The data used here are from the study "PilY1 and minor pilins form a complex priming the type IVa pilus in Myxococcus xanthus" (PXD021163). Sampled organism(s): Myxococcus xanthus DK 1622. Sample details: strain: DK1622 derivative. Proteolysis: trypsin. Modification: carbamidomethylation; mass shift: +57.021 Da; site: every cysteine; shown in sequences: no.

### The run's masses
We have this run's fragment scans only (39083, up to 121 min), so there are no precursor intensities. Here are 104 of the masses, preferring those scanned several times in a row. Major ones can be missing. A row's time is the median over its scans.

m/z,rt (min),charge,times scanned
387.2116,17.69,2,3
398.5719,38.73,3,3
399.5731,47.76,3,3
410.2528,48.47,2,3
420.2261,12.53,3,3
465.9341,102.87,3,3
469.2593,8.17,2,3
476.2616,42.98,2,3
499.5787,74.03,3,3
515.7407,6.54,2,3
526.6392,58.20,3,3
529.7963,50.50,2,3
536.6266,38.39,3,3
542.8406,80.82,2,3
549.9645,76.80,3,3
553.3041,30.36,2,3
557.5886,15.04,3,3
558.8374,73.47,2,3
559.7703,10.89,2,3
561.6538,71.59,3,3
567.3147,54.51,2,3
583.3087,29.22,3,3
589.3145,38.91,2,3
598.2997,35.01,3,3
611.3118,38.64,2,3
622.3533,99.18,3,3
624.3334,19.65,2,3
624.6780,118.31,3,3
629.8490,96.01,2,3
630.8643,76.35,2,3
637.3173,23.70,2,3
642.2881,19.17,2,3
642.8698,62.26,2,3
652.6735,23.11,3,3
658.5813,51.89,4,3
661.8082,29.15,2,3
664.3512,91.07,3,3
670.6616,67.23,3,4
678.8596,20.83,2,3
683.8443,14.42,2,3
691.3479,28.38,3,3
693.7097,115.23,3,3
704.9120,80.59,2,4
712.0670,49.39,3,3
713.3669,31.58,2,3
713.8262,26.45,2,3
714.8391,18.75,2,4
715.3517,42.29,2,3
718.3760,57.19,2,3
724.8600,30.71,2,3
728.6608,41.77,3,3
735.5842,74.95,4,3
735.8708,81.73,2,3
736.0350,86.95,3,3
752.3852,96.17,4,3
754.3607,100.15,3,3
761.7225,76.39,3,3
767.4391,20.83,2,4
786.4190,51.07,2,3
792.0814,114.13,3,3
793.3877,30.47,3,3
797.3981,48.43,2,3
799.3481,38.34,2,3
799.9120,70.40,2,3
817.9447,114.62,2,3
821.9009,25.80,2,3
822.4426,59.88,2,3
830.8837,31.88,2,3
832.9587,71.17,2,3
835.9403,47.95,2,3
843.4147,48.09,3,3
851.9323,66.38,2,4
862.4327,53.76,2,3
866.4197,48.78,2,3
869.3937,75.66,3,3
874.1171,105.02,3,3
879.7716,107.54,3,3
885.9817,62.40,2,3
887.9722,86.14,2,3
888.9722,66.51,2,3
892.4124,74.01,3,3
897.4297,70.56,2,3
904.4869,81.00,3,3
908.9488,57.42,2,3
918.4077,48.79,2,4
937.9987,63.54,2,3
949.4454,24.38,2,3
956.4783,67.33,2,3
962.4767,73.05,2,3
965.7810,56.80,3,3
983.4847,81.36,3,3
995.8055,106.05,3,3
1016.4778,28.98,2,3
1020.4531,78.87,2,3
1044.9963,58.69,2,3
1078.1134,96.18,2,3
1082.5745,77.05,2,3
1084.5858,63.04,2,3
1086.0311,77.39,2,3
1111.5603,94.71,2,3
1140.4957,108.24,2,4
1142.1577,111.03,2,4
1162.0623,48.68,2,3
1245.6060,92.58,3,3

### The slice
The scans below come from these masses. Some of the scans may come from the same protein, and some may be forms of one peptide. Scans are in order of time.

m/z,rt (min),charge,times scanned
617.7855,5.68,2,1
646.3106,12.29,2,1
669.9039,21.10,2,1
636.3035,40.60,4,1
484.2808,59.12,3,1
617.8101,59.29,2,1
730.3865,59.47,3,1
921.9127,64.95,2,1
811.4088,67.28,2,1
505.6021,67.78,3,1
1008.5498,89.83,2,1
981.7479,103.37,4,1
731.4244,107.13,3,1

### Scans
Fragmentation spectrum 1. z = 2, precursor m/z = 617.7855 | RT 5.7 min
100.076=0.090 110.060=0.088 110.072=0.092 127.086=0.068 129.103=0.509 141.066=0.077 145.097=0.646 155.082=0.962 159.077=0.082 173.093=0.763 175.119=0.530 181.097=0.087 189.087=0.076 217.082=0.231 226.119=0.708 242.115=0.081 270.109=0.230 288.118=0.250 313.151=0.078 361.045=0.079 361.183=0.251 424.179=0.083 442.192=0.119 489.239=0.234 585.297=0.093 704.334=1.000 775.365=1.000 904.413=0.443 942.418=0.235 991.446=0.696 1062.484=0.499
Candidate sequences:
#1 ATASEASQQAN[Deamidated]R, 98%
From: Protein translocase subunit SecE (secE, Q1D7U9)
Identified fragments:
internal AS-H2O	141.066
a2	145.097
b2-H2O	155.082
internal AS	159.077
b2	173.093
y1	175.119
internal SE-CO	189.087
internal SE	217.082
b3-H2O	226.119
internal ASE-H2O	270.109
internal ASE	288.118
b4-H2O	313.151
y3	361.183
b5-H2O	442.192
y4	489.239
y6	704.334
y7	775.365
y8	904.413
y9	991.446
y10	1062.484

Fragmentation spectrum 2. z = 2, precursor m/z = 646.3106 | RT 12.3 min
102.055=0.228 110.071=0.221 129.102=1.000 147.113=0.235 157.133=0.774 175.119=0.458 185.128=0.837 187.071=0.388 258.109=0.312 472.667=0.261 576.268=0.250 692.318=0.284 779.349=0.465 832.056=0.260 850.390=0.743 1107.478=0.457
Candidate sequences:
#1 LAAGEASSEEATR, 90%
From: Glutamyl-tRNA(Gln) amidotransferase subunit A (gatA, Q1DCA3)
Identified fragments:
Imm-E	102.055
a2	157.133
y1	175.119
b2	185.128
internal GE	187.071
internal AGE	258.109
y6	692.318
y7	779.349
y8	850.390
y11	1107.478

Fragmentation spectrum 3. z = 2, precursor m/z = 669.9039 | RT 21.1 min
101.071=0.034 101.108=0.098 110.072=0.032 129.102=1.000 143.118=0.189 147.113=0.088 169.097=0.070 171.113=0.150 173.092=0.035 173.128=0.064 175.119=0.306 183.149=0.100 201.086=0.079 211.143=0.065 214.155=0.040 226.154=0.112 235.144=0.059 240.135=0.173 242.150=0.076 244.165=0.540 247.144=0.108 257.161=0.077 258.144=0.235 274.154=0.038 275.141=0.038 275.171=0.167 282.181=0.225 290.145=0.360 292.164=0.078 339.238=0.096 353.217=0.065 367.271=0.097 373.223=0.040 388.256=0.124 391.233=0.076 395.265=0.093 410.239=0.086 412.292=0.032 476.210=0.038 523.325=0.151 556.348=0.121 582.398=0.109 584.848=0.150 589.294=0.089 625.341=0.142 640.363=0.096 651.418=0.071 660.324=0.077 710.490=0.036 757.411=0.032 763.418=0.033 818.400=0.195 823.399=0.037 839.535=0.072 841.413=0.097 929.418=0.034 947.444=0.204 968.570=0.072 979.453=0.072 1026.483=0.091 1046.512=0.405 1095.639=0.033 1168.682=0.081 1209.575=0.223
Candidate sequences:
#1 AVSLEEKPLKPK, 99%
From: Glucose-1-phosphate thymidylyltransferase (rfbA, Q1D3J4)
Identified fragments:
Imm-K	101.108
y1-H2O	129.102
a2	143.118
y1	147.113
b2	171.113
y2-H2O	226.154
b3-H2O	240.135
y2	244.165
b3	258.144
internal KPL	339.238
b4-H2O	353.217
y5	582.398
y10++	584.848
y6	710.490
b7	757.411
y7	839.535
y8	968.570
b10	1095.639
y10	1168.682
Further peaks fit a co-eluting peptide: KYVETQLADDR [z=2] - y1 175.119, y2 290.145, b2 292.164, b3 391.233, y4 476.210, y5 589.294, y7 818.400, y8 947.444, y9 1046.512, y10 1209.575

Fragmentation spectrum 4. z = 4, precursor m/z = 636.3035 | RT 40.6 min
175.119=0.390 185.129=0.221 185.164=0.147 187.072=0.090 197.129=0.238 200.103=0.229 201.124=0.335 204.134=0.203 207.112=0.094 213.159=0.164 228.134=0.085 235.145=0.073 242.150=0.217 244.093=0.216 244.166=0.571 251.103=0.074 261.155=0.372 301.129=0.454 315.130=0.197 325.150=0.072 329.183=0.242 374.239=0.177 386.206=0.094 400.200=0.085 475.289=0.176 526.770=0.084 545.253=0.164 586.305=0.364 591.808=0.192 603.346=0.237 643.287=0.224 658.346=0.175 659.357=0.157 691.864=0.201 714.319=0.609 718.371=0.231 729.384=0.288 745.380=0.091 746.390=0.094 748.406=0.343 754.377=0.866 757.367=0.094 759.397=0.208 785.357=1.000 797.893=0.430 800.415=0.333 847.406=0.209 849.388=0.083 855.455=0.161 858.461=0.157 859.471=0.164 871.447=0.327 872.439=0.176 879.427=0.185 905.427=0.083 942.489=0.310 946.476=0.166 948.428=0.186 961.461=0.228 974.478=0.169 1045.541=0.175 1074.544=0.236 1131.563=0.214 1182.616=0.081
Candidate sequences:
#1 YHVEGGAAYSPAAHGLGGEDGATLGGK, 99%
From: Lipoprotein (MXAN_6622, Q1CXY3)
Identified fragments:
internal EG	187.072
internal GAA	200.103
y2	204.134
internal GLG	228.134
internal EGG	244.093
internal YS	251.103
y3	261.155
b2	301.129
internal EGGA	315.130
internal TLGG	329.183
y4	374.239
b3	400.200
y5	475.289
y7	603.346
b6	643.287
b7	714.319
y8	718.371
y17-H2O++	745.380
y17++	754.377
a8	757.367
b8	785.357
y18++	797.893
y9	847.406
y19++	879.427
b9	948.428
y11	961.461
y12	1074.544
y13	1131.563

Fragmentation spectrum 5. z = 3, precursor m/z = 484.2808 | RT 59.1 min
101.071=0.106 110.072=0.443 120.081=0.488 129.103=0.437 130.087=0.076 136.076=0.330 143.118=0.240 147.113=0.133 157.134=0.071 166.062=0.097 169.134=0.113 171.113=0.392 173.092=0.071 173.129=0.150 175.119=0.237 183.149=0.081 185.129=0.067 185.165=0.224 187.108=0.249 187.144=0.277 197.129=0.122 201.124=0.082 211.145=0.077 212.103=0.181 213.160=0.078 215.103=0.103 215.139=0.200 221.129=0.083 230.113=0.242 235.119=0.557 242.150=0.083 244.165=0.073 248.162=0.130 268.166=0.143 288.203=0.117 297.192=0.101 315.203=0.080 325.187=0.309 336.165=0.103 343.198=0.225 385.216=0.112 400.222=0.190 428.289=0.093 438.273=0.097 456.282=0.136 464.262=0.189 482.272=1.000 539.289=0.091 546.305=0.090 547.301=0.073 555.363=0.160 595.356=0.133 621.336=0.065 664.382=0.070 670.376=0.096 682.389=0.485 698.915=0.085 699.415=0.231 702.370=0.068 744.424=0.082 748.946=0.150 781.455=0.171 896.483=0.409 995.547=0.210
Candidate sequences:
#1 LGATLVDVSLPHTK, 99%
From: Glutamyl-tRNA(Gln) amidotransferase subunit A (gatA, Q1DCA3)
Identified fragments:
Imm-H	110.072
y1-H2O	129.103
y1-NH3	130.087
a2	143.118
y1	147.113
b2	171.113
internal AT	173.092
internal SL-CO	173.129
internal LP-CO	183.149
internal LV-CO	185.165
internal VS	187.108
internal TL-CO	187.144
internal TL-H2O	197.129
internal SL	201.124
internal LP	211.145
internal GAT-H2O	212.103
internal LV	213.160
internal VD	215.103
internal TL	215.139
internal GAT	230.113
internal PH	235.119
b3	242.150
y2	248.162
a4	315.203
b4-H2O	325.187
internal PHT	336.165
b4	343.198
y3	385.216
a5	428.289
b5-H2O	438.273
b5	456.282
y4-H2O	464.262
y4	482.272
y10-NH3++	546.305
y5	595.356
y6-H2O	664.382
b7	670.376
y6	682.389
y7	781.455
y8	896.483
y9	995.547

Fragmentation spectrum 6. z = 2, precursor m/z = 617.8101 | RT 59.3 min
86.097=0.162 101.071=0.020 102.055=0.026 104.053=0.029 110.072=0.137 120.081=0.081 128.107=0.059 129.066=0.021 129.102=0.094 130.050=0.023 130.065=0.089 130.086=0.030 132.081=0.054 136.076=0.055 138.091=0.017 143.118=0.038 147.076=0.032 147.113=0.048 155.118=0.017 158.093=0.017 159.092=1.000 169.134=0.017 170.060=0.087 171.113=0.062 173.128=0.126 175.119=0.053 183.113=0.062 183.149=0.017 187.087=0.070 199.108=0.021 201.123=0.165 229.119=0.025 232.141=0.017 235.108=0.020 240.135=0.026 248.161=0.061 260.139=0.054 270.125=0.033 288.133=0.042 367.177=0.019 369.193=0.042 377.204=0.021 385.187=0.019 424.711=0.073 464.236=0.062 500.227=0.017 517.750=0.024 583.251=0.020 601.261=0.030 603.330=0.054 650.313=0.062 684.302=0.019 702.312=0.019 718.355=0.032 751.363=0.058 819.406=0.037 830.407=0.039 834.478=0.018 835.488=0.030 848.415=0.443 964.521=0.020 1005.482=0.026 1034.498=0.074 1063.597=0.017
Candidate sequences:
#1 VTWPTWSETK, 99%
From: Protein translocase subunit SecE (secE, Q1D7U9)
Identified fragments:
Imm-E	102.055
y1-H2O	129.102
y1-NH3	130.086
y1	147.113
Imm-W	159.092
internal PT-CO	171.113
a2	173.128
b2-H2O	183.113
internal PT	199.108
b2	201.123
y2	248.161
internal TW-CO	260.139
internal TW-H2O	270.125
internal TW	288.133
y6-H2O++	367.177
b3-H2O	369.193
y3	377.204
internal TWP	385.187
y7++	424.711
y4	464.236
y8++	517.750
internal PTWSE	601.261
y5	650.313
internal PTWSET	702.312
y6	751.363
y7-H2O	830.407
y7	848.415
y8	1034.498

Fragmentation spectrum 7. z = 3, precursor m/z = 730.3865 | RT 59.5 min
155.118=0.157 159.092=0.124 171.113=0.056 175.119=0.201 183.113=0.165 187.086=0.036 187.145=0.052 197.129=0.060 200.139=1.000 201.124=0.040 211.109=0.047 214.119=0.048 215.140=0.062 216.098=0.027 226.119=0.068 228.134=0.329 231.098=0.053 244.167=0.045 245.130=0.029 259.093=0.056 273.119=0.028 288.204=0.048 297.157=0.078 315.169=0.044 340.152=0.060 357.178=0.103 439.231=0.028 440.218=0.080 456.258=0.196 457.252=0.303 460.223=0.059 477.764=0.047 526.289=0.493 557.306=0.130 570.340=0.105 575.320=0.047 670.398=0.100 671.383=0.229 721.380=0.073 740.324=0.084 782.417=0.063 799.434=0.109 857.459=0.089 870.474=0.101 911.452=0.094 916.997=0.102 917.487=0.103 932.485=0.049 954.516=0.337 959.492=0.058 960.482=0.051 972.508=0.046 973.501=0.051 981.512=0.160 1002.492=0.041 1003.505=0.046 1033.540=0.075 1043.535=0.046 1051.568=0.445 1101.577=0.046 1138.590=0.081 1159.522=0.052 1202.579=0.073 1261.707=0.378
Candidate sequences:
#1 NIEGGNTNKPLPPWTLPANR, 99%
From: Lipoprotein (MXAN_6622, Q1CXY3)
Identified fragments:
Imm-W	159.092
y1	175.119
internal TL-CO	187.145
internal TL-H2O	197.129
a2	200.139
b2-NH3	211.109
internal TL	215.140
internal NT	216.098
b2	228.134
internal GNT	273.119
b3-NH3	340.152
b3	357.178
y4	457.252
y8++	477.764
y9++	526.289
y5	570.340
y6	671.383
y7	857.459
y17++	916.997
y8	954.516
y18-H2O++	972.508
y18++	981.512
y9	1051.568
b11	1138.590
y11	1261.707

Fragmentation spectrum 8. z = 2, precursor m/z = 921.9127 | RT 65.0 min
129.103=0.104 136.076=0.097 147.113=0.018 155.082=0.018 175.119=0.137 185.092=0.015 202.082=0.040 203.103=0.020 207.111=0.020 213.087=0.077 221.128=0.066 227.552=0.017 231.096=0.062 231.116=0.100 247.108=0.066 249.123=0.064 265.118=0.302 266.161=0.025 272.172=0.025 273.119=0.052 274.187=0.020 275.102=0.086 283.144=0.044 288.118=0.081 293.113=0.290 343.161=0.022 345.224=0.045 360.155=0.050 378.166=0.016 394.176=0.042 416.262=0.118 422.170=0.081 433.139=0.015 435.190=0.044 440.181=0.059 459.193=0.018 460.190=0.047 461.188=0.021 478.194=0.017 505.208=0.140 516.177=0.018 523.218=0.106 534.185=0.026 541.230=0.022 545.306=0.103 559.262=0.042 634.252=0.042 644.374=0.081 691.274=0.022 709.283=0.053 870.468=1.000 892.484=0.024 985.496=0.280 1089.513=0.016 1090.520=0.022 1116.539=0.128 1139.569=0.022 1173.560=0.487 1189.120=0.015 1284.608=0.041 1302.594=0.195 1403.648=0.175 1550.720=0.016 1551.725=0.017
Candidate sequences:
#1 EYFTEGMDPEVEAAVR, 99%
From: Glutamyl-tRNA(Gln) amidotransferase subunit A (gatA, Q1DCA3)
Identified fragments:
Imm-Y	136.076
y1	175.119
internal DP-CO	185.092
internal TE-CO	203.103
internal DP	213.087
internal FT-CO	221.128
internal TE	231.096
internal FT	249.123
a2	265.118
y2	274.187
b2-H2O	275.102
internal TEG	288.118
b2	293.113
y3	345.224
internal FTE-H2O	360.155
internal FTE	378.166
y4	416.262
b3-H2O	422.170
internal EGMD	433.139
internal FTEG	435.190
b3	440.181
b4-H2O	523.218
b4	541.230
y5	545.306
y6	644.374
b6-H2O	709.283
y8	870.468
y9	985.496
y10	1116.539
y11	1173.560
y12	1302.594
y13	1403.648
y14	1550.720
y14 isotope	1551.725

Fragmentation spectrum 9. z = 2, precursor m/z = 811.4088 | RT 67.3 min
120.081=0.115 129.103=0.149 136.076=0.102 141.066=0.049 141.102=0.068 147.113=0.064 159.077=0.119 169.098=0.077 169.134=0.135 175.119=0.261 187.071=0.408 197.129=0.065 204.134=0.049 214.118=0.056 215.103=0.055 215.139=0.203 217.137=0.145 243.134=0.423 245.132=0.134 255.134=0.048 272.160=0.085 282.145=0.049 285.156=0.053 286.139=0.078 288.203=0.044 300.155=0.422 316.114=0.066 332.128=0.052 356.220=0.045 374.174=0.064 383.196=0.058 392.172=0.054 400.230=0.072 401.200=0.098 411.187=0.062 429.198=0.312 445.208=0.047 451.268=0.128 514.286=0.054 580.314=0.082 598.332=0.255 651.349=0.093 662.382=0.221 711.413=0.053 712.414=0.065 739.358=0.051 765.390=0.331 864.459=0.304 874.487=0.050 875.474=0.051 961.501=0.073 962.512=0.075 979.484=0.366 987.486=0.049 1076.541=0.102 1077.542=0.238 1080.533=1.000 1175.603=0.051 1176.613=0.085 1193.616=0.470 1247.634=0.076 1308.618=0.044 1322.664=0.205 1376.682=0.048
Candidate sequences:
#1 GELEITDVNAEYLR, 99%
From: Glucose-1-phosphate thymidylyltransferase (rfbA, Q1D3J4)
Identified fragments:
Imm-Y	136.076
a2	159.077
y1	175.119
b2	187.071
internal IT-H2O	197.129
internal VN	214.118
internal DV	215.103
internal IT	215.139
internal EL	243.134
a3	272.160
b3-H2O	282.145
internal VNA	285.156
y2	288.203
b3	300.155
internal LEI	356.220
a4	401.200
b4-H2O	411.187
b4	429.198
y3	451.268
y4	580.314
y5	651.349
y6	765.390
y7	864.459
y8	979.484
y9	1080.533
y10-H2O	1175.603
y10	1193.616
y11	1322.664

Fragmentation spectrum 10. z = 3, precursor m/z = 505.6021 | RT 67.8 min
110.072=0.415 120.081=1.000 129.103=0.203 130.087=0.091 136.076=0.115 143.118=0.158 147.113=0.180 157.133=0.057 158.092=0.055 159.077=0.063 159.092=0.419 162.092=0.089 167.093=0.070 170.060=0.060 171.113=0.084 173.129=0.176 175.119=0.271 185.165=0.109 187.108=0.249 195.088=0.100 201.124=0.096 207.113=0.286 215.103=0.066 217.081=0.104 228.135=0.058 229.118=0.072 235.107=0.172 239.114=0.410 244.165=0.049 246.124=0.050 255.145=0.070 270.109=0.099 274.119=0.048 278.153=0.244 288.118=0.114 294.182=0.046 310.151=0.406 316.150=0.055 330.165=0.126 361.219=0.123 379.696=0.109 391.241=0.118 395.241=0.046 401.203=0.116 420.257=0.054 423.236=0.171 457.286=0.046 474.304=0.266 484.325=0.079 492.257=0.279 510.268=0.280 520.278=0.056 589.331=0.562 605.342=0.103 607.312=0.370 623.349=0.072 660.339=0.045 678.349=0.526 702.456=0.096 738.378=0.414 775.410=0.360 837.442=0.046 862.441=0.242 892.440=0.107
Candidate sequences:
#1 THALSIDVASELMK, 99%
From: Protein translocase subunit SecE (secE, Q1D7U9)
Identified fragments:
Imm-H	110.072
y1-H2O	129.103
y1-NH3	130.087
y1	147.113
b2	239.114
internal ASE-H2O	270.109
y2	278.153
internal ASE	288.118
b3	310.151
internal SID	316.150
internal SEL	330.165
y3	391.241
a4	395.241
internal ASEL	401.203
b4	423.236
b5-H2O	492.257
b5	510.268
y4	520.278
b6-H2O	605.342
y5	607.312
b6	623.349
y6-H2O	660.339
y6	678.349
b7	738.378
b8	837.442
y8	892.440
Further peaks fit a co-eluting peptide: FSWDISVR [z=2] - y1 175.119, b2 235.107, y3 361.219, y4 474.304, y5 589.331, y6 775.410, y7 862.441

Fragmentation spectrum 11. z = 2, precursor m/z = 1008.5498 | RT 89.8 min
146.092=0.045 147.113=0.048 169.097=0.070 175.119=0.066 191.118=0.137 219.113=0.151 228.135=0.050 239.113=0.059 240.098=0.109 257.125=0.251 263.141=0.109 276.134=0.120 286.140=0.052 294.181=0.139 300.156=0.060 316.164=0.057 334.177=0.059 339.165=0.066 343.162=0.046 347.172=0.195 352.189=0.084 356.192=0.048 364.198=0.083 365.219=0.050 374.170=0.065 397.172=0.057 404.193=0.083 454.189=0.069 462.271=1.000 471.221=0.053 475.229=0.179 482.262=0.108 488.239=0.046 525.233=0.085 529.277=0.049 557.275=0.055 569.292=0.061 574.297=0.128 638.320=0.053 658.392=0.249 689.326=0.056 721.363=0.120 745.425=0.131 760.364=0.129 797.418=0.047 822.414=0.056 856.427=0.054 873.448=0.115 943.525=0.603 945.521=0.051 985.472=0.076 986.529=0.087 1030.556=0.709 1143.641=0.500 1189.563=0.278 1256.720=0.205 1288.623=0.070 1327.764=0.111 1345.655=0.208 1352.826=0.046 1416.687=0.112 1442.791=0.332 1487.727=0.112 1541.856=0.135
Candidate sequences:
#1 AFQQVDALLSPTSPVPAFK, 90%
From: Glutamyl-tRNA(Gln) amidotransferase subunit A (gatA, Q1DCA3)
Identified fragments:
y1	147.113
internal PA	169.097
a2	191.118
b2	219.113
internal QV	228.135
internal QQ	257.125
internal FQ	276.134
internal VDA	286.140
y2	294.181
internal DAL	300.156
internal PAF	316.164
internal QVD	343.162
b3	347.172
internal QQV	356.192
y3	365.219
internal FQQ	404.193
y4	462.271
internal QQVD	471.221
b4	475.229
internal PTSPV	482.262
b5-NH3	557.275
b5	574.297
y6	658.392
b6	689.326
y7	745.425
b7	760.364
b8-NH3	856.427
b8	873.448
y9	943.525
b9	986.529
y10	1030.556
y11	1143.641
y12	1256.720
y13	1327.764
y14	1442.791
y15	1541.856
Further peaks fit a co-eluting peptide: ITDSLAAGVGFYTPFGASSR [z=2] - y1 175.119, y7 721.363, y8 822.414, y9 985.472, y11 1189.563, y13 1345.655, y14 1416.687, y15 1487.727

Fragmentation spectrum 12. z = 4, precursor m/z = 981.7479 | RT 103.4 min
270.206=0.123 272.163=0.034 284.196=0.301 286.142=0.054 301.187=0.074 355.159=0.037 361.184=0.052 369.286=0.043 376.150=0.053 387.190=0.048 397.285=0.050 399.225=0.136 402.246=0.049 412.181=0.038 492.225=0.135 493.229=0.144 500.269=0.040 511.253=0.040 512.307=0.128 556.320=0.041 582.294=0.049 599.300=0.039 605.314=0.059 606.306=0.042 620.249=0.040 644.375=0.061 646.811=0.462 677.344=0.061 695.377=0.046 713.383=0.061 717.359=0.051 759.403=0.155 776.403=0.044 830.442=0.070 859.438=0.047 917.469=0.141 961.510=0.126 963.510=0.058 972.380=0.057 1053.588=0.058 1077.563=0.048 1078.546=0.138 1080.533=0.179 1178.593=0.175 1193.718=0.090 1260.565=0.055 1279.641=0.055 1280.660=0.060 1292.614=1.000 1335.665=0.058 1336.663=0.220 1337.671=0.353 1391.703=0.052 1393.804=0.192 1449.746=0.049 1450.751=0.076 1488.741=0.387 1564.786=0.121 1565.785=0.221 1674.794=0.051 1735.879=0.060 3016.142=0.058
Candidate sequences:
#1 TVADAAALLQVIARPDAQDATSADAPVPDYSADLEAGVR, 90%
From: Glutamyl-tRNA(Gln) amidotransferase subunit A (gatA, Q1DCA3)
Identified fragments:
b3	272.163
internal VIA	284.196
internal VAD	286.142
internal PDY	376.150
b4	387.190
y4	402.246
internal PDAQ	412.181
b6-H2O	511.253
b7-H2O	582.294
y6	644.375
y12++	646.811
b8-H2O	695.377
b8	713.383
y7	759.403
y8	830.442
y9	917.469
b11	1053.588
y10	1080.533
y12	1292.614
y13	1391.703
b14	1393.804
y14	1488.741
y16	1674.794

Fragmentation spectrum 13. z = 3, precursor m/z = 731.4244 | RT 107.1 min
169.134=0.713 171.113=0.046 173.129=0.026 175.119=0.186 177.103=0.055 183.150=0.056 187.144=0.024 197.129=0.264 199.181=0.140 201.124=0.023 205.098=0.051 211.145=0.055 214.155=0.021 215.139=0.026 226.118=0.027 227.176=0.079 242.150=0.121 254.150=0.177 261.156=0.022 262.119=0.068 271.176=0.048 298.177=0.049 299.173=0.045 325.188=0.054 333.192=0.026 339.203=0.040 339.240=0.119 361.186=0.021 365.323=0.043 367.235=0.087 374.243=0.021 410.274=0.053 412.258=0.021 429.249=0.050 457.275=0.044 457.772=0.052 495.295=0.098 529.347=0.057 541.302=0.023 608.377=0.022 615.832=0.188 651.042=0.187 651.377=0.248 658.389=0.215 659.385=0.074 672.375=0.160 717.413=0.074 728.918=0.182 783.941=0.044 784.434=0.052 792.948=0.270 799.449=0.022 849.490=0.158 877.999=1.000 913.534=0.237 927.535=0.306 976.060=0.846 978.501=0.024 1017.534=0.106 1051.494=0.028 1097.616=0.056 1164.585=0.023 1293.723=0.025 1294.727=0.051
Candidate sequences:
#1 AGLPVGLQILGRPFDEAGLLR, 99%
From: Glutamyl-tRNA(Gln) amidotransferase subunit A (gatA, Q1DCA3)
Identified fragments:
internal PV-CO	169.134
internal GL	171.113
y1	175.119
internal LP-CO	183.150
internal PV	197.129
internal LP	211.145
a3	214.155
b3	242.150
internal PVG	254.150
y2-NH3	271.176
internal GLQ	299.173
b4	339.203
internal GLPV	367.235
internal GLQI	412.258
b6	495.295
y5	529.347
b7	608.377
y11++	615.832
y18+++	651.042
y18+++ isotope	651.377
y6	658.389
y12++	672.375
y13++	728.918
y14-H2O++	783.941
y14-NH3++	784.434
y14++	792.948
y15++	849.490
y16++	877.999
y17++	927.535
y18++	976.060
y9	1017.534
Further peaks fit a co-eluting peptide: LIMQYASENLIPVTLELGGK [z=3] - b2 227.176, y3 261.156, y4 374.243, y7 717.413, y9 913.534

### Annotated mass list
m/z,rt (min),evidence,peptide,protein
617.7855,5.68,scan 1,ATASEASQQAN[Deamidated]R,secE
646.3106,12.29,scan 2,LAAGEASSEEATR,gatA
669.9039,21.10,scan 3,AVSLEEKPLKPK,rfbA
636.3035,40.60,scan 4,YHVEGGAAYSPAAHGLGGEDGATLGGK,Lipoprotein (Q1CXY3)
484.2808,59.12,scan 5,LGATLVDVSLPHTK,gatA
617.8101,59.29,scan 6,VTWPTWSETK,secE
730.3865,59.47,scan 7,NIEGGNTNKPLPPWTLPANR,Lipoprotein (Q1CXY3)
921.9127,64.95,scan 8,EYFTEGMDPEVEAAVR,gatA
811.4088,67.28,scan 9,GELEITDVNAEYLR,rfbA
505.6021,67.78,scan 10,THALSIDVASELMK,secE
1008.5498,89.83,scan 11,AFQQVDALLSPTSPVPAFK,gatA
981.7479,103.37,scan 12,TVADAAALLQVIARPDAQDATSADAPVPDYSADLEAGVR,gatA
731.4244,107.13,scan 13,AGLPVGLQILGRPFDEAGLLR,gatA

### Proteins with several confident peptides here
- Scans 1, 6 and 10: 3 peptides of Protein translocase subunit SecE (secE, Q1D7U9). These scans cover residues 2-13 and 85-108 of its 147 residues.
- Scans 2, 5, 8, 11, 12 and 13: 6 peptides of Glutamyl-tRNA(Gln) amidotransferase subunit A (gatA, Q1DCA3). These scans cover residues 15-27, 219-257, 266-281, 290-303, 392-410 and 448-468 of its 486 residues.
- Scans 3 and 9: 2 peptides of Glucose-1-phosphate thymidylyltransferase (rfbA, Q1D3J4). These scans cover residues 156-167 and 195-208 of its 295 residues.
- Scans 4 and 7: 2 peptides of Lipoprotein (MXAN_6622, Q1CXY3). These scans cover residues 56-75 and 115-141 of its 163 residues.